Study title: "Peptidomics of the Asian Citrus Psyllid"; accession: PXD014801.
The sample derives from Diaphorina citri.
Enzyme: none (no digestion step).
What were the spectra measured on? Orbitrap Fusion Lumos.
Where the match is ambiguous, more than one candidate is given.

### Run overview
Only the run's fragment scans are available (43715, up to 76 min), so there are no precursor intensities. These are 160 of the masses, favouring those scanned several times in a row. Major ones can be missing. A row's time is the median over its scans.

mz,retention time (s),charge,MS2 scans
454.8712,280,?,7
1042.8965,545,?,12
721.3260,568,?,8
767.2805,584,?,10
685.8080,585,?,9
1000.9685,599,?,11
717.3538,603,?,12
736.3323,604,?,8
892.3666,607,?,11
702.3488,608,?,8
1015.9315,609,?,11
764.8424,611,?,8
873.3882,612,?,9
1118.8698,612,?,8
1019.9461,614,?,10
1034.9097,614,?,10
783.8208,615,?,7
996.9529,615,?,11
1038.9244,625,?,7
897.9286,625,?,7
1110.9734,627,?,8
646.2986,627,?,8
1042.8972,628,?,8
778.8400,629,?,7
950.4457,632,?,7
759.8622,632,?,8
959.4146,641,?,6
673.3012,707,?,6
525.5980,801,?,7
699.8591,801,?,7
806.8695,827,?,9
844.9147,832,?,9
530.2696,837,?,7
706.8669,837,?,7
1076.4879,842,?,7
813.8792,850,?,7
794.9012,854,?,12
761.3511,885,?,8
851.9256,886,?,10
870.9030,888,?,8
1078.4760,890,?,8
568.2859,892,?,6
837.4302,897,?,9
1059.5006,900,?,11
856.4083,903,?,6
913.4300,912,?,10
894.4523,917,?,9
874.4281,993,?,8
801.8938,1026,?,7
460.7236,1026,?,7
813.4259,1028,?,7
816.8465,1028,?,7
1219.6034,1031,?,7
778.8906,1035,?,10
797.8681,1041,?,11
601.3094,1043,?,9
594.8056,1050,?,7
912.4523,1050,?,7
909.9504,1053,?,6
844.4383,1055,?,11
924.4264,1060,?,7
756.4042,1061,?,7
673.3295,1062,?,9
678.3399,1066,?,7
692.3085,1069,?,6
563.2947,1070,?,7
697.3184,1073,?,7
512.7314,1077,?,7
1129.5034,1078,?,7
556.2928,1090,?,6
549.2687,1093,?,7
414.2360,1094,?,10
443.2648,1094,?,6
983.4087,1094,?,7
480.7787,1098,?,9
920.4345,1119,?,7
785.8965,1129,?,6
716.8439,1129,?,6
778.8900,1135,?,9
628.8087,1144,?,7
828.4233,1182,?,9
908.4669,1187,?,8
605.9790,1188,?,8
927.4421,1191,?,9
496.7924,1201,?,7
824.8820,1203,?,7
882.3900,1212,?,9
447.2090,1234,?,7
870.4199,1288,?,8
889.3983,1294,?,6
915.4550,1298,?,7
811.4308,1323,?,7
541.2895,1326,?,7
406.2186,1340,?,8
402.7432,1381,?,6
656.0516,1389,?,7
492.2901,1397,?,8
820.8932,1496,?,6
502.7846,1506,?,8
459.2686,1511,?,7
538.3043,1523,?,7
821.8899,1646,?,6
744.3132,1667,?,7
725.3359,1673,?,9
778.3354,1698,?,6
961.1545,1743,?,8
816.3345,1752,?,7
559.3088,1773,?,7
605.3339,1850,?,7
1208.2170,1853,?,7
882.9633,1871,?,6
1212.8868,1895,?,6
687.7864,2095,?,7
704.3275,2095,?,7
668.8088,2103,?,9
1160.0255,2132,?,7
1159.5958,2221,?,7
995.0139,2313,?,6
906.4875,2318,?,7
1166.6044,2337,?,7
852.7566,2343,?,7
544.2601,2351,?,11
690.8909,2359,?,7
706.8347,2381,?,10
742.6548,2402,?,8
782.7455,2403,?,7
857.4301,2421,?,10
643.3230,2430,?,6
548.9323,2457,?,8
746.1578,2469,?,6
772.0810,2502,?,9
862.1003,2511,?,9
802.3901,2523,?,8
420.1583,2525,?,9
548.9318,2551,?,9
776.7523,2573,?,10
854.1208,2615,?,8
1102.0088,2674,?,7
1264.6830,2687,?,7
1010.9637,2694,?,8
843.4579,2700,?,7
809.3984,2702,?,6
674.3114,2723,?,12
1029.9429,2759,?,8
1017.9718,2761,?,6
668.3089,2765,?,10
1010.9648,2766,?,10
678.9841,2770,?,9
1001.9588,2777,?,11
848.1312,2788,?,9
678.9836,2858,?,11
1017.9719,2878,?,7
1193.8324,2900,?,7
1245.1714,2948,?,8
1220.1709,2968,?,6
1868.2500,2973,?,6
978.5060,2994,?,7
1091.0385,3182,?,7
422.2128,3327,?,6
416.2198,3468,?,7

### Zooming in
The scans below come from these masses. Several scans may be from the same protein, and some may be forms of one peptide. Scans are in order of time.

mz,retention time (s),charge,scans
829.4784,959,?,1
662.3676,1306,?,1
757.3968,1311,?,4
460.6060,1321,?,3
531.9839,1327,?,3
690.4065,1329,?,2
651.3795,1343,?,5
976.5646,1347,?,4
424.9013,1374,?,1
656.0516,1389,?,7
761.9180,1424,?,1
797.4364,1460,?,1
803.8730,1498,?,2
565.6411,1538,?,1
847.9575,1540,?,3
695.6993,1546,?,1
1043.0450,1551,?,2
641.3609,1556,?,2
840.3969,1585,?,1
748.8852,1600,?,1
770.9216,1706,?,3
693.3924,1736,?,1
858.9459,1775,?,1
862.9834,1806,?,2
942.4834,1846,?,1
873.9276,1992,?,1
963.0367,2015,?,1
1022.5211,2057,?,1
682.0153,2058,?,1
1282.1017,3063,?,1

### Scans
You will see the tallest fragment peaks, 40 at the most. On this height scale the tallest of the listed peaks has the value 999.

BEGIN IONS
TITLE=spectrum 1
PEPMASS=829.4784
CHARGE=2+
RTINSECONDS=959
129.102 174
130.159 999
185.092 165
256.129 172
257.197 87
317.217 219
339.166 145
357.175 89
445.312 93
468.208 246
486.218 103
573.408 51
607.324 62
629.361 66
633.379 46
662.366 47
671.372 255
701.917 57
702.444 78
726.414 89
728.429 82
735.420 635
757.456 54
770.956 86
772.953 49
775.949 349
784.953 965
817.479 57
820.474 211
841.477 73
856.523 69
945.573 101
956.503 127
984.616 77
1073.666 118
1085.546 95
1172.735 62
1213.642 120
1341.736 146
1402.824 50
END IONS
Peak identities: 185.092 b2, 256.129 b3, 257.197 int KK, 317.217 y3, 339.166 b4-18, 357.175 b4, 445.312 y4, 468.208 b5-18, 486.218 b5, 573.408 y5, 607.324 b11(2+), 662.366 b12-18(2+), 671.372 b12(2+), 701.917 y12(2+), 702.444 y6, 726.414 b13-18(2+), 728.429 y13-18(2+), 735.420 b13(2+), 772.953 y14(2+), 775.949 b14-18(2+), 784.953 b14(2+), 817.479 y7, 820.474 parent-18(2+), 841.477 b8, 945.573 y8, 956.503 b9, 1073.666 y9, 1085.546 b10, 1172.735 y10, 1213.642 b11, 1341.736 b12, 1402.824 y12
First choice: [Acetyl]-AAATEVKKDEKKKVA (prob. 99%)

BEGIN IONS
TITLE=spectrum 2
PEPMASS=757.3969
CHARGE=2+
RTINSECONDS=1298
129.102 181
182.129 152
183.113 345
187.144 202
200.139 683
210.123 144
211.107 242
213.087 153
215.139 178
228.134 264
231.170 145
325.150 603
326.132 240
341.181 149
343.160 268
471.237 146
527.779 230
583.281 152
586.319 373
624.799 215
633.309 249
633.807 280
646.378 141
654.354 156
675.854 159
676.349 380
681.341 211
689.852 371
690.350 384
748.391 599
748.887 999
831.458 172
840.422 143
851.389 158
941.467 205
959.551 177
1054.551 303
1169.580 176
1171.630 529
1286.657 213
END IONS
Peak identities: 187.144 int TI-28, 200.139 a2, 210.123 b2-18, 211.107 b2-17, 213.087 int DP, 215.139 int TI, 228.134 b2, 231.170 y2, 325.150 b3-18, 326.132 b3-17, 341.181 int PDK, 343.160 b3, 583.281 b11-17(2+), 586.319 y11(2+), 633.309 b12-18(2+), 633.807 b12-17(2+), 646.378 y6, 654.354 int PDKGQK, 689.852 b13-18(2+), 690.350 b13-18(2+)+i, 748.391 parent-18(2+), 748.887 parent-17(2+), 831.458 y8, 851.389 b8-17, 959.551 y9, 1171.630 y11, 1286.657 y12
First choice: QVDPDKGQKGETIV (prob. 90%)

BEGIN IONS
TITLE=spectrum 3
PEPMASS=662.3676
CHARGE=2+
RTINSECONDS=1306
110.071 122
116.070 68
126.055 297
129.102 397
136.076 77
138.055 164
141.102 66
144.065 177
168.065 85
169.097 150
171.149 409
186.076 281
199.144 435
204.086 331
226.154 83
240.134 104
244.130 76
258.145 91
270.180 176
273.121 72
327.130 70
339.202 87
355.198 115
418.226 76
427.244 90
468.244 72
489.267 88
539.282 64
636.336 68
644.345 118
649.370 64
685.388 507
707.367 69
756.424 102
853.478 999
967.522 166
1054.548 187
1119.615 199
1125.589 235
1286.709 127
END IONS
Peak identities: 129.102 y1-18, 141.102 int PA-28, 169.097 int PA, 171.149 a2, 199.144 b2, 240.134 int VAS-18, 258.145 int VAS, 270.180 b3, 273.121 int ASN, 339.202 b4-18, 418.226 y4, 427.244 y9(2+), 468.244 int PVAAE, 489.267 y5, 539.282 int PVAAEA, 685.388 y7, 756.424 y8, 853.478 y9, 967.522 y10, 1054.548 y11, 1125.589 y12
First choice: VVASNPAPVAAEAK (prob. 99%)

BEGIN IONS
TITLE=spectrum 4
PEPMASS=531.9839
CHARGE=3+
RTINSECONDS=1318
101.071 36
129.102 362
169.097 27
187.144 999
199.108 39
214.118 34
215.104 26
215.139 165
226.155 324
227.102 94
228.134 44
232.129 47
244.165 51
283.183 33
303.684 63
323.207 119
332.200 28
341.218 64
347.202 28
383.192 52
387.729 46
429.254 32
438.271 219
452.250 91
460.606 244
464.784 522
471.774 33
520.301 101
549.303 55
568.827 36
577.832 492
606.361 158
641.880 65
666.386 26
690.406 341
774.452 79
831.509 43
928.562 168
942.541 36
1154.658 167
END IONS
Peak identities: 129.102 y1-18, 169.097 int PA, 187.144 a2, 199.108 int PE-28, 215.139 b2, 226.155 y2-18, 227.102 int PE, 244.165 y2, 303.684 y6(2+), 323.207 y3-18, 341.218 y3, 438.271 y4, 452.250 int PKPE, 460.606 y13(3+), 464.784 y9(2+), 520.301 y10-18(2+), 549.303 int PKPEP, 568.827 y11-18(2+), 577.832 y11(2+), 606.361 y6, 641.880 y12(2+), 666.386 b6, 690.406 y13(2+), 831.509 y8, 928.562 y9, 1154.658 y11
First choice: TIPKPEPPKPAPPPK (prob. 99%)

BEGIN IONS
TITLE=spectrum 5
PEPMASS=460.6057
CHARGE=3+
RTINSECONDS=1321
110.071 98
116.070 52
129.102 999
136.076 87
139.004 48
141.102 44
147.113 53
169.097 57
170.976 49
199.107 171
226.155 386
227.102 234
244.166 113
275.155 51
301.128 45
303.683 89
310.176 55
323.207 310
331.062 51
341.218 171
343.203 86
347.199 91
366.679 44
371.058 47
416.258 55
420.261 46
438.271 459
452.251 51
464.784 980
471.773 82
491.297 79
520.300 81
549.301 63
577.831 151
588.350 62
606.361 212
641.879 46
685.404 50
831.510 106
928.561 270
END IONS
Against scan 4, this peptide measures about 214.13 Da lighter. Shared peaks include scan 4's y4, y6, y6(2+), y8, y9, y9(2+), y11(2+) and y12(2+). Shifted by that mass: scan 4's b6 to 452.251 (b4 here).
Peak identities: 129.102 y1-18, 141.102 int PA-28, 147.113 y1, 169.097 int PA, 199.107 int PE-28, 226.155 b2, 227.102 int PE, 244.166 y2, 275.155 b5(2+), 303.683 y6(2+), 323.207 b3, 341.218 y3, 416.258 y8(2+), 420.261 y4-18, 438.271 y4, 452.251 b4, 464.784 y9(2+), 471.773 b9(2+), 491.297 int PPKPA, 520.300 b10(2+), 549.301 b5, 577.831 y11(2+), 588.350 int PPKPAP, 606.361 y6, 641.879 y12(2+), 831.510 y8, 928.561 y9
First choice: PKPEPPKPAPPPK (prob. 99%)

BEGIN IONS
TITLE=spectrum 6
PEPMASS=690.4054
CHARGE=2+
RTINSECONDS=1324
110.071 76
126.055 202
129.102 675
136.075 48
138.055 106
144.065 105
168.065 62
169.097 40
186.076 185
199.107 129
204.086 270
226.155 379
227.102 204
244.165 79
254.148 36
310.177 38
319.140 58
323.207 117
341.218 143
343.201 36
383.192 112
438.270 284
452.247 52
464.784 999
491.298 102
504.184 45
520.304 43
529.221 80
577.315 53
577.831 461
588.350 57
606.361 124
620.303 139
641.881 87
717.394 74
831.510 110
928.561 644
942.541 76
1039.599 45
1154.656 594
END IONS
Same neutral mass as scan 5, at another charge and at about the same time. Recurring here: that scan's y3, y4, y6, y8, y9, y9(2+), y11(2+) and y12(2+).
Peak identities: 129.102 y1-18, 169.097 int PA, 199.107 int PE-28, 226.155 b2, 227.102 int PE, 244.165 y2, 323.207 b3, 341.218 y3, 438.270 y4, 452.247 b4, 464.784 y9(2+), 491.298 int PPKPA, 520.304 b10(2+), 577.831 y11(2+), 588.350 int PPKPAP, 606.361 y6, 641.881 y12(2+), 831.510 y8, 928.561 y9, 942.541 b9, 1039.599 b10, 1154.656 y11
First choice: PKPEPPKPAPPPK (prob. 99%)

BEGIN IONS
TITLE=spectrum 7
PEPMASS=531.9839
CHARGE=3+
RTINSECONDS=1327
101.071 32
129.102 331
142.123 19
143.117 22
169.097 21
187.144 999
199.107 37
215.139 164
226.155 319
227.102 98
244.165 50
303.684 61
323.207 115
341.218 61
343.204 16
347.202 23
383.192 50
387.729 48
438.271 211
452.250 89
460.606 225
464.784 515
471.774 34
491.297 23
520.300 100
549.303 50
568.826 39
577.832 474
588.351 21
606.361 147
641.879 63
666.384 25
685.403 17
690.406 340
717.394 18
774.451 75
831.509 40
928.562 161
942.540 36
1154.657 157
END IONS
Same precursor as scan 4 and at about the same time. Shared peaks include that scan's y8, y9, y9(2+), y11, y11(2+), y12(2+), y13(2+) and y13(3+).
Peak identities: 129.102 y1-18, 169.097 int PA, 187.144 a2, 199.107 int PE-28, 215.139 b2, 226.155 y2-18, 227.102 int PE, 244.165 y2, 303.684 y6(2+), 323.207 y3-18, 341.218 y3, 438.271 y4, 452.250 int PKPE, 460.606 y13(3+), 464.784 y9(2+), 491.297 int PPKPA, 520.300 y10-18(2+), 549.303 int PKPEP, 568.826 y11-18(2+), 577.832 y11(2+), 588.351 int PPKPAP, 606.361 y6, 641.879 y12(2+), 666.384 b6, 690.406 y13(2+), 831.509 y8, 928.562 y9, 1154.657 y11
First choice: TIPKPEPPKPAPPPK (prob. 99%)

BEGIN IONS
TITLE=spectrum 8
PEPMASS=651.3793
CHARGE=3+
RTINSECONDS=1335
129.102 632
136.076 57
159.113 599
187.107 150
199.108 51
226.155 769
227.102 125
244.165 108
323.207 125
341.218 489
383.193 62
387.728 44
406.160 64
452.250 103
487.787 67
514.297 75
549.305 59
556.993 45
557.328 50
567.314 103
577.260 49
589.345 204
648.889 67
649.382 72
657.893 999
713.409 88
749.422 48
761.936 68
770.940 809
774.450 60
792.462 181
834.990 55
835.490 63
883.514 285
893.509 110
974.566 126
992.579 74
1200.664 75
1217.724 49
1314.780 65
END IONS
Peak identities: 129.102 y1-18, 159.113 a2, 187.107 b2, 199.108 int TP, 226.155 y2-18, 227.102 int PE, 244.165 y2, 323.207 y3-18, 341.218 y3, 387.728 y7-18(2+), 452.250 y4-18, 487.787 y9-18(2+), 549.305 y5-18, 556.993 y15(3+), 557.328 y15(3+)+i, 567.314 y5, 589.345 y16(3+), 648.889 y12-18(2+), 649.382 y12-17(2+), 657.893 y12(2+), 713.409 y13-18(2+), 761.936 y14-18(2+), 770.940 y14(2+), 774.450 y7-18, 792.462 y7, 834.990 y15(2+), 835.490 y15(2+)+i, 883.514 y16(2+), 893.509 y8, 974.566 y9-18, 992.579 y9, 1217.724 y11, 1314.780 y12
First choice: SVPKPEPPKVTPKPEPPK (prob. 99%)

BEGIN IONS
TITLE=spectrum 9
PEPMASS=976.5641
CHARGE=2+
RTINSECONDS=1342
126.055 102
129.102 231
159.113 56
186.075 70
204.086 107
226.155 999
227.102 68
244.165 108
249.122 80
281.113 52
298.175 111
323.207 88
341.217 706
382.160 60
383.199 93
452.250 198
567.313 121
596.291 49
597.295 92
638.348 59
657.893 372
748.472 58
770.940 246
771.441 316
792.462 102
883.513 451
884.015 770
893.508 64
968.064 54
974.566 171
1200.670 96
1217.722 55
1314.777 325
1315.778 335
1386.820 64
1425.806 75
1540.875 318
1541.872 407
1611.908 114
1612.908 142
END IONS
The same neutral mass as scan 8, in a different charge state and at about the same time. Recurring here: that scan's y5, y7, y8, y11, y12, y12(2+), y14(2+) and y16(2+).
Peak identities: 129.102 y1-18, 159.113 a2, 226.155 y2-18, 227.102 int PE, 244.165 y2, 298.175 int VTP, 323.207 y3-18, 341.217 y3, 452.250 y4-18, 567.313 y5, 638.348 b6, 657.893 y12(2+), 770.940 y14(2+), 771.441 y14(2+)+i, 792.462 y7, 883.513 y16(2+), 884.015 y16(2+)+i, 893.508 y8, 974.566 y9-18, 1217.722 y11, 1314.777 y12, 1315.778 y12+i, 1425.806 y13-18, 1540.875 y14, 1541.872 y14+i, 1611.908 b15, 1612.908 b15+i
First choice: SVPKPEPPKVTPKPEPPK (prob. 99%)

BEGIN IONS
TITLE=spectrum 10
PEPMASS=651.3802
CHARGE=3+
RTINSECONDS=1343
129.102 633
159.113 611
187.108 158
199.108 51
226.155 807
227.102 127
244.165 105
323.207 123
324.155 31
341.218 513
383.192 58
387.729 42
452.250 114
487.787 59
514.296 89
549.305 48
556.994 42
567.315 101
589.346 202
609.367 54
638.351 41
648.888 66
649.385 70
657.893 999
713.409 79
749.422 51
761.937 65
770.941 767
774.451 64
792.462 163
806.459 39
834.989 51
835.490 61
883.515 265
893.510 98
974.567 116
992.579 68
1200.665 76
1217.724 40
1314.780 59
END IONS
The same precursor as scan 8 and at about the same time. The peaks in common include that scan's y11, y12, y12(2+), y14(2+), y15(2+), y15(3+), y16(2+) and y16(3+).
Peak identities: 129.102 y1-18, 159.113 a2, 187.108 b2, 199.108 int TP, 226.155 y2-18, 227.102 int PE, 244.165 y2, 323.207 y3-18, 324.155 int PEP, 341.218 y3, 387.729 y7-18(2+), 452.250 y4-18, 487.787 y9-18(2+), 549.305 y5-18, 556.994 y15(3+), 567.315 y5, 589.346 y16(3+), 609.367 y11(2+), 638.351 b6, 648.888 y12-18(2+), 649.385 y12-17(2+), 657.893 y12(2+), 713.409 y13-18(2+), 761.937 y14-18(2+), 770.941 y14(2+), 774.451 y7-18, 792.462 y7, 806.459 b15(2+), 834.989 y15(2+), 835.490 y15(2+)+i, 883.515 y16(2+), 893.510 y8, 974.567 y9-18, 992.579 y9, 1217.724 y11, 1314.780 y12
First choice: SVPKPEPPKVTPKPEPPK (prob. 99%)

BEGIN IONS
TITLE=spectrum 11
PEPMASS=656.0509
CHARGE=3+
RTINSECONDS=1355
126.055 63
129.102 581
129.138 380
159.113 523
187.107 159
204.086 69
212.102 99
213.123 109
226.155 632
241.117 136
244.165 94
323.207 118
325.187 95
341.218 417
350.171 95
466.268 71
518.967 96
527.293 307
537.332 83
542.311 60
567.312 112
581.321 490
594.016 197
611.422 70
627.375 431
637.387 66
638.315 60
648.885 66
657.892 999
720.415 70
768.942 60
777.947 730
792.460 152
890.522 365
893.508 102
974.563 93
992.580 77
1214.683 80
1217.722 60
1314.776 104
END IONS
Peak identities: 129.102 y1-18, 226.155 y2-18, 244.165 y2, 323.207 y3-18, 341.218 y3, 567.312 y5, 648.885 y12-18(2+), 657.892 y12(2+), 792.460 y7, 893.508 y8, 974.563 b9, 992.580 y9, 1217.722 y11, 1314.776 y12
First choice: VTPKPEPPKVTPKPEPPK (prob. 90%)

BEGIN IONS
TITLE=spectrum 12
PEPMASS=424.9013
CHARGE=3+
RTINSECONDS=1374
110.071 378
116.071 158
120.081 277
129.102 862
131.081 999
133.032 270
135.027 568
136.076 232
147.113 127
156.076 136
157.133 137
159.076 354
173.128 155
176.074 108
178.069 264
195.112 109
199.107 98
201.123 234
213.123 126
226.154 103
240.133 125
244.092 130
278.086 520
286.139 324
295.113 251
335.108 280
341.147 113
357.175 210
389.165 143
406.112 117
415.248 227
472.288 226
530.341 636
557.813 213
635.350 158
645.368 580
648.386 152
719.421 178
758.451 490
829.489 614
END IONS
Peak identities: 129.102 y1-18, 131.081 a2, 147.113 y1, 159.076 b2, 244.092 int AGD, 286.139 int GDI, 357.175 int IDQ, 415.248 y7(2+), 530.341 y4, 557.813 y10(2+), 645.368 y5, 758.451 y6, 829.489 y7
First choice: SAGDIAIDQRVK (prob. 99%)

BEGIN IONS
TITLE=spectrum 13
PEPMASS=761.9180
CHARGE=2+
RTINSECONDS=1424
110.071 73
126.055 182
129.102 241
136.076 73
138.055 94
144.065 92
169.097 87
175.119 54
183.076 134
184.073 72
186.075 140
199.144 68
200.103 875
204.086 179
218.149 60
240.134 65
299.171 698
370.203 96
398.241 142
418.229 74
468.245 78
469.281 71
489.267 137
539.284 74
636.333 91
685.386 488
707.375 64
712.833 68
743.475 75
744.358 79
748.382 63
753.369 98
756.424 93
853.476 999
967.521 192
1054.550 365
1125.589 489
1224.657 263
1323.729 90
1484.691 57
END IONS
Compared with scan 3, the neutral mass is about 199.10 Da heavier. The peaks in common include scan 3's y4, y5, y7, y8, y9, y10, y11 and y12. Shifted by that mass: that scan's b2 to 398.241 (b4 here), b3 to 469.281 (b5 here).
Peak identities: 129.102 y1-18, 169.097 int PA, 183.076 b2-17, 199.144 int VV, 200.103 b2, 218.149 y2, 299.171 b3, 370.203 y8-17(2+), 398.241 b4, 418.229 y4, 468.245 int PVAAE, 469.281 b5, 489.267 y5, 539.284 b6-17, 685.386 y7, 756.424 y8, 853.476 y9, 967.521 y10, 1054.550 y11, 1125.589 y12, 1224.657 y13, 1323.729 y14
First choice: AQVVASNPAPVAAEAK (prob. 99%)

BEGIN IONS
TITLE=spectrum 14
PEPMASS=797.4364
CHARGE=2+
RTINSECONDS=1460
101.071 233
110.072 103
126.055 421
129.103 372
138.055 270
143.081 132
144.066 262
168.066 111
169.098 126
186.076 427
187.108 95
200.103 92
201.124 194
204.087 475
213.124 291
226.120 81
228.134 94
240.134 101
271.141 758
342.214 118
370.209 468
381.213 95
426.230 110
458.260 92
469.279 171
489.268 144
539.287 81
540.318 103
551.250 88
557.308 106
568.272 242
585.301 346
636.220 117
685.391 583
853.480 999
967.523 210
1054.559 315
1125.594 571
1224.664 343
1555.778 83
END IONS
Compared with scan 13, this peptide measures about 71.04 Da heavier. Shared peaks include scan 13's y5, y7, y9, y10, y11, y12 and y13. Shifted by that mass: scan 13's b2 to 271.141 (b3 here), b3 to 370.209 (b4 here), b4 to 469.279 (b5 here), b5 to 540.318 (b6 here).
Peak identities: 101.071 immonium Q, 129.103 y1-18, 143.081 b2, 169.098 int PA, 200.103 int AQ, 201.124 y2-17, 228.134 int QV, 271.141 b3, 342.214 a4, 370.209 b4, 469.279 b5, 489.268 y5, 539.287 int PVAAEA, 540.318 b6, 685.391 y7, 853.480 y9, 967.523 y10, 1054.559 y11, 1125.594 y12, 1224.664 y13
First choice: AAQVVASNPAPVAAEAK (prob. 99%)

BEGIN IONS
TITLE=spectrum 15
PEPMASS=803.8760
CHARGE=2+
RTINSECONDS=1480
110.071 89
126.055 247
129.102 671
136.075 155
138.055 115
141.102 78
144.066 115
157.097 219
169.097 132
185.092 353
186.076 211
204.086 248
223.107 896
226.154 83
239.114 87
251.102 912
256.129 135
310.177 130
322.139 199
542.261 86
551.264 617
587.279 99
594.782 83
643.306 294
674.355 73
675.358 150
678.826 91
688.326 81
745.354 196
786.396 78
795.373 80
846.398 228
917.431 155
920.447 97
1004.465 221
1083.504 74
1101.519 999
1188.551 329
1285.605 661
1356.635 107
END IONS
Peak identities: 136.075 immonium Y, 141.102 int AP-28, 157.097 int PS-28, 169.097 int AP, 185.092 int PS, 223.107 a2, 251.102 b2, 256.129 int APS, 310.177 y2, 322.139 b3, 542.261 y11-18(2+), 551.264 y11(2+), 587.279 y5, 594.782 y12(2+), 643.306 y13(2+), 678.826 y14(2+), 688.326 y6, 745.354 y7, 846.398 y8, 917.431 y9, 1004.465 y10, 1083.504 y11-18, 1101.519 y11, 1188.551 y12, 1285.605 y13, 1356.635 y14
First choice: SYAPSPSATGTGGYKY (prob. 99%)

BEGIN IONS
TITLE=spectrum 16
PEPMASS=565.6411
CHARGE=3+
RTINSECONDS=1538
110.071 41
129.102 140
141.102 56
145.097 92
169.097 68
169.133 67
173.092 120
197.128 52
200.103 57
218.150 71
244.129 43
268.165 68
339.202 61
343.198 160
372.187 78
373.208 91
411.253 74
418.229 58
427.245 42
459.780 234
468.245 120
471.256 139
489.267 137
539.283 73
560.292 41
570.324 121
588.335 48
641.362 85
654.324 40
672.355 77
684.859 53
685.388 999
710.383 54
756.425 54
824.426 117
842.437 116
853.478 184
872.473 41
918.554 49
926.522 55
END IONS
Relative to scan 14, the neutral mass is about 101.04 Da heavier. Shared peaks include that scan's y5, y7 and y9. Moved by the same mass: scan 14's b2 to 244.129 (b3 here), b3 to 372.187 (b4 here), b4 to 471.256 (b5 here), b5 to 570.324 (b6 here), b6 to 641.362 (b7 here).
Peak identities: 129.102 y1-18, 141.102 int PA-28, 145.097 a2, 169.097 int PA, 169.133 int PV-28, 173.092 b2, 197.128 int PV, 200.103 int AQ, 218.150 y2, 244.129 b3, 268.165 int APV, 339.202 int APVA, 343.198 y7(2+), 372.187 b4, 418.229 y4, 427.245 y9(2+), 468.245 int PVAAE, 471.256 b5, 489.267 y5, 539.283 int PVAAEA, 570.324 b6, 588.335 y6, 641.362 b7, 685.388 y7, 710.383 b8-18, 756.425 y8, 824.426 b9-18, 842.437 b9, 853.478 y9
First choice: TAAQVVASNPAPVAAEAK (prob. 99%)

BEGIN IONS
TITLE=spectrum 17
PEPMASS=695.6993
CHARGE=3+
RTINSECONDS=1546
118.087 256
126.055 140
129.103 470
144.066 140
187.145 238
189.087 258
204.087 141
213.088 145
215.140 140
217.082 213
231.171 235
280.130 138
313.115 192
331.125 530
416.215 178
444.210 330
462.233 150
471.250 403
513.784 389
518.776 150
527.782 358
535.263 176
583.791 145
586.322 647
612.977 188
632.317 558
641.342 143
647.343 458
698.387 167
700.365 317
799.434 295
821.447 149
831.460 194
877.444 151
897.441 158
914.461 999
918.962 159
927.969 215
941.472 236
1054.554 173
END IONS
Against scan 2, this peptide measures about 571.30 Da heavier. Shared peaks include scan 2's y2, y8 and y11(2+). Moved by the same mass: scan 2's b2 to 799.434 (b7 here), b3 to 914.461 (b8 here).
Peak identities: 118.087 y1, 187.145 int TI-28, 189.087 a2, 213.088 int DP, 215.140 int TI, 217.082 b2, 231.171 y2, 313.115 b3-18, 331.125 b3, 416.215 a4, 444.210 b4, 586.322 y11(2+), 700.365 b6, 799.434 b7, 821.447 y15(2+), 831.460 y8, 877.444 b16(2+), 897.441 b8-17, 914.461 b8, 918.962 b17-18(2+), 927.969 b17(2+)
First choice: DTNLKQVDPDKGQKGETIV (prob. 99%)

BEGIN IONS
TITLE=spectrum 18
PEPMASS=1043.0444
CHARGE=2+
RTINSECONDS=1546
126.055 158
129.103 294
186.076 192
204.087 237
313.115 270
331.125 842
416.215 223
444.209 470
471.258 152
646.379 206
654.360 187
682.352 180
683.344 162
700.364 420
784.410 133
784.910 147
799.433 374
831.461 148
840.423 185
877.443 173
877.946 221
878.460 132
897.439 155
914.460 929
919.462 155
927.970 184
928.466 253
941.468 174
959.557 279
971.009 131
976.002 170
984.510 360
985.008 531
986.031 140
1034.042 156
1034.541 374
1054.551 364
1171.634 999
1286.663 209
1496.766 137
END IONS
The same neutral mass as scan 17, at another charge and at about the same time. The peaks in common include that scan's b3, b4, b6, b7, b8, b16(2+), b17(2+) and y8.
Peak identities: 313.115 b3-18, 331.125 b3, 416.215 a4, 444.209 b4, 471.258 int KQVD, 646.379 y6, 654.360 int PDKGQK, 682.352 b6-18, 683.344 b6-17, 700.364 b6, 784.410 b14(2+), 784.910 b14(2+)+i, 799.433 b7, 831.461 y8, 877.443 b16(2+), 877.946 b16(2+)+i, 897.439 b8-17, 914.460 b8, 919.462 b17-17(2+), 927.970 b17(2+), 928.466 b17(2+)+i, 959.557 y9, 976.002 b18-17(2+), 984.510 b18(2+), 985.008 b18(2+)+i, 1034.042 parent-18(2+), 1034.541 parent-17(2+), 1171.634 y11, 1286.663 y12, 1496.766 y14-17
First choice: DTNLKQVDPDKGQKGETIV (prob. 99%)

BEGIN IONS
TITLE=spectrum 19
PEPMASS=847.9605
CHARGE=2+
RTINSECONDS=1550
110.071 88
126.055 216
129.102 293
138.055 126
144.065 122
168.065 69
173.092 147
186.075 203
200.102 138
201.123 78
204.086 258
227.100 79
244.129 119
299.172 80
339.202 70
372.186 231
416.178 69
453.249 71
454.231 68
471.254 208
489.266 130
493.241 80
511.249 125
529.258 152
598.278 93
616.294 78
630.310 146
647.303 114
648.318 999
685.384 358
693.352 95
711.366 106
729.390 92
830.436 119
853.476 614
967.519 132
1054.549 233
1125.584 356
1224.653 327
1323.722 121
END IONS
The same neutral mass as scan 16, in a different charge state and at about the same time. The peaks in common include that scan's b2, b3, b4, b5, y5, y7 and y9.
Peak identities: 129.102 y1-18, 173.092 b2, 200.102 int AQ, 201.123 y2-17, 244.129 b3, 299.172 int AQV, 339.202 int APVA, 372.186 b4, 453.249 b5-18, 454.231 b5-17, 471.254 b5, 489.266 y5, 685.384 y7, 711.366 b8-17, 853.476 y9, 967.519 y10, 1054.549 y11, 1125.584 y12, 1224.653 y13, 1323.722 y14
First choice: TAAQVVASNPAPVAAEAK (prob. 99%)

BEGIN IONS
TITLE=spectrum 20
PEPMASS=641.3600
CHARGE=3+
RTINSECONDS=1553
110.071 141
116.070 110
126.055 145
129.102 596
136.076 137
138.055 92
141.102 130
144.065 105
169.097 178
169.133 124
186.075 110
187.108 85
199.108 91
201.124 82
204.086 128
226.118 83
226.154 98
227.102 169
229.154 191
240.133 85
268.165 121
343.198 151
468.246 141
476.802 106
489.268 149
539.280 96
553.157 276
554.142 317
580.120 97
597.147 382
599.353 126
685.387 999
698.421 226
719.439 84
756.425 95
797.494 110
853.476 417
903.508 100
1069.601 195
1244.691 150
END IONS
Against scan 19, the neutral mass is about 227.15 Da heavier. The peaks in common include scan 19's y5, y7 and y9. Moved by the same mass: scan 19's b5 to 698.421 (b7 here).
Peak identities: 129.102 y1-18, 201.124 y2-17, 268.165 int APV, 343.198 y7(2+), 468.246 int PVAAE, 489.268 y5, 539.280 int PVAAEA, 599.353 b6, 685.387 y7, 698.421 b7, 756.425 y8, 797.494 b8, 853.476 y9, 1069.601 b11
First choice: VKTAAQVVASNPAPVAAEAK (prob. 90%)

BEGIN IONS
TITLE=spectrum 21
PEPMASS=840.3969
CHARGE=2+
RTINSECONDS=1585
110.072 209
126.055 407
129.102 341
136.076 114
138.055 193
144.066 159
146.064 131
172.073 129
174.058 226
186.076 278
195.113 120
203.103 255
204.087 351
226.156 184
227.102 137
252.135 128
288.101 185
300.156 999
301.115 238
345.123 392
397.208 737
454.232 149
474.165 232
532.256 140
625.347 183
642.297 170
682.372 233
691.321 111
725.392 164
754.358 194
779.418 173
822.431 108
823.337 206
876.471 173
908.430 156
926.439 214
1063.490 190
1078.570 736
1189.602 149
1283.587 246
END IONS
Peak identities: 110.072 immonium H, 136.076 immonium Y, 146.064 a1, 172.073 int NG, 174.058 b1, 195.113 int PP, 203.103 y2, 226.156 int PK, 252.135 int GPP, 288.101 b2, 300.156 y3, 301.115 int NGE, 345.123 b3, 397.208 y4, 454.232 y5, 474.165 b4, 532.256 b9(2+), 625.347 int PKVHY, 642.297 b11(2+), 682.372 int PKVHYG, 754.358 y7, 908.430 b8-18, 926.439 b8, 1078.570 y10, 1189.602 y11-17, 1283.587 b11
First choice: [Acetyl]-MNGEQPKVHYGPPPS (prob. 99%)

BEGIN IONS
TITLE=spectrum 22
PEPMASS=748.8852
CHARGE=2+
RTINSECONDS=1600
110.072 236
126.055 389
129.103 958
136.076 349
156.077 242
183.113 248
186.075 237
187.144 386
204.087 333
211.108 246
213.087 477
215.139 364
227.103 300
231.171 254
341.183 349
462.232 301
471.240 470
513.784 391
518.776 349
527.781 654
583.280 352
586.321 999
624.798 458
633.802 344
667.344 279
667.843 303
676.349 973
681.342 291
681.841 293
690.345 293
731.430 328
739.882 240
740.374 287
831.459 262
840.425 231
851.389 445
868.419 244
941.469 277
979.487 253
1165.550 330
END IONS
Compared with scan 2, this peptide measures about 17.02 Da lighter. Recurring here: scan 2's y2, y8 and y11(2+). Moved by the same mass: scan 2's b2 to 211.108.
Peak identities: 183.113 a2, 211.108 b2, 231.171 y2, 341.183 int PDK, 583.280 b11(2+), 586.321 y11(2+), 624.798 b12-18(2+), 633.802 b12(2+), 681.342 b13-18(2+), 681.841 b13-18(2+)+i, 690.345 b13(2+), 739.882 parent-18(2+), 740.374 parent-17(2+), 831.459 y8, 851.389 b8, 979.487 b9, 1165.550 b11
First choice: [Gln->pyro-Glu]-QVDPDKGQKGETIV (prob. 99%)

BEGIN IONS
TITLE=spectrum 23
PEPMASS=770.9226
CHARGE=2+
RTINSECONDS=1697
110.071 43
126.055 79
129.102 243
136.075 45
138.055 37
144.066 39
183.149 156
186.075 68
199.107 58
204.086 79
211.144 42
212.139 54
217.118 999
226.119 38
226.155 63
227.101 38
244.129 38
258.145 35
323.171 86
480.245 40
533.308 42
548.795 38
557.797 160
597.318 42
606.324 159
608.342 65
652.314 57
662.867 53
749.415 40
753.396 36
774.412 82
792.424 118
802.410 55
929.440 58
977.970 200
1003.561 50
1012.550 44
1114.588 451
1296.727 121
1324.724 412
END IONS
Peak identities: 183.149 int PI-28, 199.107 y2-18, 211.144 int PI, 217.118 y2, 226.119 int PQ, 226.155 b2, 323.171 int PPQ, 480.245 int PSPPT, 533.308 int PPQPI, 548.795 b11-18(2+), 557.797 b11(2+), 597.318 b12-18(2+), 606.324 b12(2+), 608.342 b6, 662.867 b13(2+), 749.415 y7, 774.412 b8-18, 792.424 b8, 1114.588 b11, 1296.727 a13, 1324.724 b13
First choice: KPSPPTPSPPQPIPT (prob. 90%)

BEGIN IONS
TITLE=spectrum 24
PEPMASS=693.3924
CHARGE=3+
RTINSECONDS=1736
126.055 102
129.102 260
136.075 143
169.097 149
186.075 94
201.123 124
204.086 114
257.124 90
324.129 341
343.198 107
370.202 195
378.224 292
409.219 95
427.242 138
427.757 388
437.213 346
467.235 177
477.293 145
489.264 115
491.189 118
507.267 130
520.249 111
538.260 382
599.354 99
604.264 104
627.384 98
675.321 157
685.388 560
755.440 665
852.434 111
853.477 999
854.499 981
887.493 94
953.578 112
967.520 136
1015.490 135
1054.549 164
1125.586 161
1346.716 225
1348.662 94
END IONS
Against scan 20, this peptide measures about 156.10 Da heavier. Shared peaks include scan 20's y5, y7, y7(2+) and y9. Moved by the same mass: scan 20's b6 to 755.440 (b8 here), b8 to 953.578 (b10 here).
Peak identities: 129.102 a2, 169.097 int PA, 201.123 y2-17, 343.198 y7(2+), 370.202 y8-17(2+), 378.224 b8(2+), 427.242 y9(2+), 427.757 b9(2+), 477.293 b10(2+), 489.264 y5, 627.384 b7, 685.388 y7, 755.440 b8, 853.477 y9, 953.578 b10, 967.520 y10, 1054.549 y11, 1125.586 y12
First choice: VGVKTAAQVVASNPAPVAAEAK (prob. 90%)

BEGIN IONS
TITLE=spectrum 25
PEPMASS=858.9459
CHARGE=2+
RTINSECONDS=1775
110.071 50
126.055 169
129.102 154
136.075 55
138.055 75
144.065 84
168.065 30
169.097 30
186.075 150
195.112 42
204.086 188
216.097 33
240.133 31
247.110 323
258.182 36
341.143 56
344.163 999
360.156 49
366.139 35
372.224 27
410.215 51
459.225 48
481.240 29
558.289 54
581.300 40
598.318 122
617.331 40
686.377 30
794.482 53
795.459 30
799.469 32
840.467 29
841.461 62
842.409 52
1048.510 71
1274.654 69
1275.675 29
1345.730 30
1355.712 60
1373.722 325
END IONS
Peak identities: 195.112 int PP, 247.110 y2, 344.163 y3, 558.289 b5, 686.377 b6, 799.469 b7, 1274.654 b12, 1345.730 a13, 1355.712 b13-18, 1373.722 b13
First choice: SKNIDKLSETSAVPPM (prob. 90%)

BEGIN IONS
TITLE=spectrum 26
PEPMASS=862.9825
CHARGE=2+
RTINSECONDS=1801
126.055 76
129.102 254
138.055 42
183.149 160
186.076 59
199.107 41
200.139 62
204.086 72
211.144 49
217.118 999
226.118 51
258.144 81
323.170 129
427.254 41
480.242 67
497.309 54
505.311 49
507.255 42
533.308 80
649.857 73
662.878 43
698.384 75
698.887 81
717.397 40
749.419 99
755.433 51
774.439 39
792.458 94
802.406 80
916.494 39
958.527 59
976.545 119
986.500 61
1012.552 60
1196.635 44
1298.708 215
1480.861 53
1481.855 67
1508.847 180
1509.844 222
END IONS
Relative to scan 23, the neutral mass is about 184.12 Da heavier. Recurring here: that scan's y2 and y7. Shifted by that mass, divided by the ion's charge: scan 23's b6 to 792.458 (b8 here), b8 to 976.545 (b10 here), b11 to 1298.708 (b13 here), b11(2+) to 649.857 (b13(2+) here), b12(2+) to 698.384 (b14(2+) here).
Peak identities: 183.149 int PI-28, 199.107 y2-18, 200.139 int AK, 211.144 int PI, 217.118 y2, 226.118 int PQ, 323.170 int PPQ, 427.254 y4, 480.242 int PSPPT, 497.309 b5, 507.255 int PSPPQ, 533.308 int PPQPI, 649.857 b13(2+), 698.384 b14(2+), 698.887 b14(2+)+i, 749.419 y7, 792.458 b8, 958.527 b10-18, 976.545 b10, 1298.708 b13, 1508.847 b15, 1509.844 b15+i
First choice: IAKPSPPTPSPPQPIPT (prob. 90%)

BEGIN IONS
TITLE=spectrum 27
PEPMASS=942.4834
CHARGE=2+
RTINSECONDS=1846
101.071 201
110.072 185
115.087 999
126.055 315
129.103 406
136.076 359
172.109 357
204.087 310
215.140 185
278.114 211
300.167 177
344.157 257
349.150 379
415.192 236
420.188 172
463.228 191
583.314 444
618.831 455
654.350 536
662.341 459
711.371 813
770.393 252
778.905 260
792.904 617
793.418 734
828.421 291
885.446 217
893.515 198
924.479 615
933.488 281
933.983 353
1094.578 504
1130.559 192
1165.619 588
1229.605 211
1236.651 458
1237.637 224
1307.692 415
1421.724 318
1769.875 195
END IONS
Peak identities: 101.071 immonium Q, 110.072 immonium H, 115.087 y1, 136.076 immonium Y, 172.109 y2, 278.114 int NY, 300.167 y4, 344.157 b4, 349.150 int ANY, 415.192 b5, 420.188 int AANY, 463.228 y5, 583.314 b12(2+), 618.831 b13(2+), 654.350 b14(2+), 662.341 b7-18, 711.371 b15(2+), 792.904 b16(2+), 828.421 b17(2+), 885.446 b19(2+), 924.479 b9, 1094.578 b11, 1165.619 b12, 1236.651 b13, 1307.692 b14, 1421.724 b15, 1769.875 b19
First choice: GSQAAKHLMGLAAANYAGGP-[Amidated] (prob. 99%)

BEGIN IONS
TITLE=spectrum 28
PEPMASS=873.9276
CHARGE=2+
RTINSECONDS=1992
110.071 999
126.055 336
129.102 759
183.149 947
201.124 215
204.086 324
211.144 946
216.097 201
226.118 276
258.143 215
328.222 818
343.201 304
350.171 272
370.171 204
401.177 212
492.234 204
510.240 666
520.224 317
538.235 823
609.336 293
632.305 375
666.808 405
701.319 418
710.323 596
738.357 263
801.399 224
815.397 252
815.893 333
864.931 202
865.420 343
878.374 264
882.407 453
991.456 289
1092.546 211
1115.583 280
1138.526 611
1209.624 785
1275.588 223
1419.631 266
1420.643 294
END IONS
Peak identities: 110.071 immonium H, 183.149 int PI-28, 211.144 int PI, 216.097 int NT, 328.222 y3, 401.177 b4, 510.240 a5, 520.224 b5-18, 538.235 b5, 609.336 y6, 666.808 b12(2+), 701.319 b13-18(2+), 710.323 b13(2+), 738.357 int PNEIFH, 815.397 b15(2+), 815.893 b15(2+)+i, 864.931 parent-18(2+), 865.420 parent-17(2+), 878.374 b8, 991.456 b9, 1138.526 b10, 1209.624 y11, 1275.588 b11, 1419.631 b13, 1420.643 b13+i
First choice: GQNTHPNEIFHGSPIV (prob. 99%)

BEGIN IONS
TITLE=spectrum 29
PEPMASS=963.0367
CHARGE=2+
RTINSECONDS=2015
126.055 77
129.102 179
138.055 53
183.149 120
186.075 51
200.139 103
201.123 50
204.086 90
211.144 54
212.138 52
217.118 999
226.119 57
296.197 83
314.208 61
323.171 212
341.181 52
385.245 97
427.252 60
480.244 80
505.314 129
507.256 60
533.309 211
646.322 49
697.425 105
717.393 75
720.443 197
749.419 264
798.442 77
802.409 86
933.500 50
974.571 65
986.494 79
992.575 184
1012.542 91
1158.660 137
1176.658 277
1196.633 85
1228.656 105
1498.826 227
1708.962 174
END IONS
Relative to scan 26, this peptide measures about 200.11 Da heavier. Shared peaks include scan 26's y2, y4 and y7. Shifted by that mass, divided by the ion's charge: that scan's b5 to 697.425 (b7 here), b8 to 992.575 (b10 here), b10 to 1176.658 (b12 here), b13 to 1498.826 (b15 here), b14(2+) to 798.442 (b16(2+) here).
Peak identities: 183.149 int PI-28, 200.139 int AK, 201.123 b2, 211.144 int PI, 217.118 y2, 226.119 int PQ, 296.197 b3-18, 314.208 b3, 323.171 int PPQ, 385.245 b4, 427.252 y4, 480.244 int PSPPT, 507.256 int PSPPQ, 533.309 int PPQPI, 697.425 b7, 749.419 y7, 798.442 b16(2+), 933.500 y9, 974.571 b10-18, 992.575 b10, 1158.660 b12-18, 1176.658 b12, 1228.656 y12, 1498.826 b15, 1708.962 b17
First choice: ISIAKPSPPTPSPPQPIPT (prob. 99%)

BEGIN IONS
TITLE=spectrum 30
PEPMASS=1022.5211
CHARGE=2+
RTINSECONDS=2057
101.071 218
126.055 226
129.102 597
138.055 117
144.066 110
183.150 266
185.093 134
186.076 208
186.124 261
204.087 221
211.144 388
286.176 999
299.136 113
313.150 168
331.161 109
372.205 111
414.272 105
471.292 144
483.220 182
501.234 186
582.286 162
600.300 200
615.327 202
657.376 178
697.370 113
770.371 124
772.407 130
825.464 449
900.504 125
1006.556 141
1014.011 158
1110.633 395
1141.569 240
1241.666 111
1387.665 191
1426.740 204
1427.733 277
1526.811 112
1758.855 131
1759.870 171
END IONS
Peak identities: 101.071 immonium Q, 183.150 int PI-28, 185.093 b2-18, 186.124 int GK, 211.144 int PI, 286.176 y3, 313.150 b3-18, 331.161 b3, 372.205 int WGK, 414.272 y4, 471.292 y5, 501.234 b5-18, 600.300 b6-18, 657.376 y6, 697.370 int PIKDWG, 772.407 y7, 900.504 y8, 1014.011 parent-17(2+), 1110.633 y10, 1387.665 b13, 1426.740 y13, 1427.733 y13+i, 1758.855 b16, 1759.870 b16+i
First choice: TTQSTVSNDPIKDWGKPLG (prob. 99%)

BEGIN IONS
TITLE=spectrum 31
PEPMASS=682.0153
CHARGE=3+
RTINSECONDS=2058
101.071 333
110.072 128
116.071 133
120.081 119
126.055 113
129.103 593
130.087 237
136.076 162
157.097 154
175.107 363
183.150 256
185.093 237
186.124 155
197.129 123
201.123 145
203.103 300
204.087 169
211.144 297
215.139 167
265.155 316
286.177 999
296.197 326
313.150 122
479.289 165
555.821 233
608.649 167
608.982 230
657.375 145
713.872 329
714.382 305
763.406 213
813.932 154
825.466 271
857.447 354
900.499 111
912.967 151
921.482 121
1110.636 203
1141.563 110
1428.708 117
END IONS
Same neutral mass as scan 30, in a different charge state and at about the same time. Shared peaks include that scan's y3, y6, y8 and y10.
Peak identities: 101.071 immonium Q, 175.107 a2, 183.150 int PI-28, 185.093 b2-18, 186.124 int GK, 201.123 int TV, 203.103 b2, 211.144 int PI, 286.177 y3, 313.150 b3-18, 555.821 y10(2+), 657.375 y6, 713.872 y13(2+), 763.406 y14(2+), 813.932 y15(2+), 857.447 y16(2+), 900.499 y8, 912.967 y17-17(2+), 921.482 y17(2+), 1110.636 y10
First choice: TTQSTVSNDPIKDWGKPLG (prob. 99%)

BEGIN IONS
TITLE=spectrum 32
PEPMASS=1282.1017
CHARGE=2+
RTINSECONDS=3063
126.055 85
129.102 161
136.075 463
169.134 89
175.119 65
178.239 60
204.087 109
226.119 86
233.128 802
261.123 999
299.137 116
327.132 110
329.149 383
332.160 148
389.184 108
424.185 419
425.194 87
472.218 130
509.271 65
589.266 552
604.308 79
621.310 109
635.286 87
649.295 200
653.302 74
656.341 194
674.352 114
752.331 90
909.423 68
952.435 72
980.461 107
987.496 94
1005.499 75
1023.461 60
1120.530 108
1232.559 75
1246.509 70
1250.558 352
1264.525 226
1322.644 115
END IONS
Peak identities: 136.075 immonium Y, 226.119 int AGP, 329.149 y2, 332.160 int PYA, 389.184 int PYAG, 424.185 int YPY, 509.271 b6-18, 589.266 y4, 649.295 int PYAGPY, 656.341 b7-18, 674.352 b7, 752.331 y5, 987.496 b10-18, 1005.499 b10, 1322.644 b13
First choice: ATGPVTFPYAGPYPYAGTYPYYF (prob. 90%)

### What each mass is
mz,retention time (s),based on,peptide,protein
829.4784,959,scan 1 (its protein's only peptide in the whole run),[Acetyl]-AAATEVKKDEKKKVA,Large ribosomal subunit protein eL33 (A0A3Q0J764) (rests on one peptide)
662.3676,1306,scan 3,VVASNPAPVAAEAK,Protein LSM14 homolog A (A0A1S3DAQ1)
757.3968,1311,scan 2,QVDPDKGQKGETIV,LHFPL tetraspan subfamily member 2 protein isoform X1 (A0A3Q0J0D9)
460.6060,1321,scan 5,PKPEPPKPAPPPK,ER degradation-enhancing alpha-mannosidase-like protein 1 (A0A3Q0IWM0)
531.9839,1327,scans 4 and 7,TIPKPEPPKPAPPPK,ER degradation-enhancing alpha-mannosidase-like protein 1 (A0A3Q0IWM0)
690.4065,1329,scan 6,PKPEPPKPAPPPK,ER degradation-enhancing alpha-mannosidase-like protein 1 (A0A3Q0IWM0)
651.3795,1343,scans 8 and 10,SVPKPEPPKVTPKPEPPK,ER degradation-enhancing alpha-mannosidase-like protein 1 (A0A3Q0IWM0)
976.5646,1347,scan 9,SVPKPEPPKVTPKPEPPK,ER degradation-enhancing alpha-mannosidase-like protein 1 (A0A3Q0IWM0)
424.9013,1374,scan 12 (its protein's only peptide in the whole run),SAGDIAIDQRVK,LOW QUALITY PROTEIN: programmed cell death protein 4 (A0A3Q0IN74) (rests on one peptide)
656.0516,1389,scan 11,VTPKPEPPKVTPKPEPPK,ER degradation-enhancing alpha-mannosidase-like protein 1 (A0A3Q0IWM0)
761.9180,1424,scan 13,AQVVASNPAPVAAEAK,Protein LSM14 homolog A (A0A1S3DAQ1)
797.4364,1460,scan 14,AAQVVASNPAPVAAEAK,Protein LSM14 homolog A (A0A1S3DAQ1)
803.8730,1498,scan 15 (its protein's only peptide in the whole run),SYAPSPSATGTGGYKY,Cuticle protein 19.8-like isoform X1 (A0A1S3DMB4) (rests on one peptide)
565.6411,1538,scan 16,TAAQVVASNPAPVAAEAK,Protein LSM14 homolog A (A0A1S3DAQ1)
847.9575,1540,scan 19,TAAQVVASNPAPVAAEAK,Protein LSM14 homolog A (A0A1S3DAQ1)
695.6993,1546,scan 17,DTNLKQVDPDKGQKGETIV,LHFPL tetraspan subfamily member 2 protein isoform X1 (A0A3Q0J0D9)
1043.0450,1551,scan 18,DTNLKQVDPDKGQKGETIV,LHFPL tetraspan subfamily member 2 protein isoform X1 (A0A3Q0J0D9)
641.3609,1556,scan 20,VKTAAQVVASNPAPVAAEAK,Protein LSM14 homolog A (A0A1S3DAQ1)
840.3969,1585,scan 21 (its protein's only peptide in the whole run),[Acetyl]-MNGEQPKVHYGPPPS,Lipopolysaccharide-induced tumor necrosis factor-alpha factor homolog (A0A1S3DI77) (rests on one peptide)
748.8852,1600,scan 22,[Gln->pyro-Glu]-QVDPDKGQKGETIV,LHFPL tetraspan subfamily member 2 protein isoform X1 (A0A3Q0J0D9)
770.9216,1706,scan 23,KPSPPTPSPPQPIPT,ER degradation-enhancing alpha-mannosidase-like protein 1 (A0A3Q0IWM0)
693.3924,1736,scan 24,VGVKTAAQVVASNPAPVAAEAK,Protein LSM14 homolog A (A0A1S3DAQ1)
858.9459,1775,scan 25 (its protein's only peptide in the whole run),SKNIDKLSETSAVPPM,Uncharacterized protein LOC113469519 (A0A3Q0J3U7) (rests on one peptide)
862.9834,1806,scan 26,IAKPSPPTPSPPQPIPT,ER degradation-enhancing alpha-mannosidase-like protein 1 (A0A3Q0IWM0)
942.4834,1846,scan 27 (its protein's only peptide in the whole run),GSQAAKHLMGLAAANYAGGP-[Amidated],Neuropeptide DH31 (A0A2U9PG10) (rests on one peptide)
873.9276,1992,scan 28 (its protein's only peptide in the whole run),GQNTHPNEIFHGSPIV,Semaphorin-2A (A0A1S3CZZ0) (rests on one peptide)
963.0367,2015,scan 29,ISIAKPSPPTPSPPQPIPT,ER degradation-enhancing alpha-mannosidase-like protein 1 (A0A3Q0IWM0)
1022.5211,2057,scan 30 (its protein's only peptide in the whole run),TTQSTVSNDPIKDWGKPLG,Uncharacterized protein LOC113467620 (A0A3Q0IYC4) (rests on one peptide)
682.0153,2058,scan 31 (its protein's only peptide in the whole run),TTQSTVSNDPIKDWGKPLG,Uncharacterized protein LOC113467620 (A0A3Q0IYC4) (rests on one peptide)
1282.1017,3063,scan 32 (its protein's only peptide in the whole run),ATGPVTFPYAGPYPYAGTYPYYF,Uncharacterized protein LOC108253140 (A0A1S4EIX4) (rests on one peptide)

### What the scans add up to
- Scans 2, 17, 18 and 22: 2 peptides of LHFPL tetraspan subfamily member 2 protein isoform X1 (LOC103512745, A0A3Q0J0D9). These scans cover residues 232-250 of its 250 residues.
- Scans 3, 13, 14, 16, 19, 20 and 24: 6 peptides of Protein LSM14 homolog A (LOC103514700, A0A1S3DAQ1). These scans cover residues 376-397 of its 397 residues.
- Scans 4, 5, 6, 7, 8, 9, 10, 11, 23, 26 and 29: 7 peptides of ER degradation-enhancing alpha-mannosidase-like protein 1 (LOC103510601, A0A3Q0IWM0). These scans cover residues 340-358 and 376-417 of its 433 residues.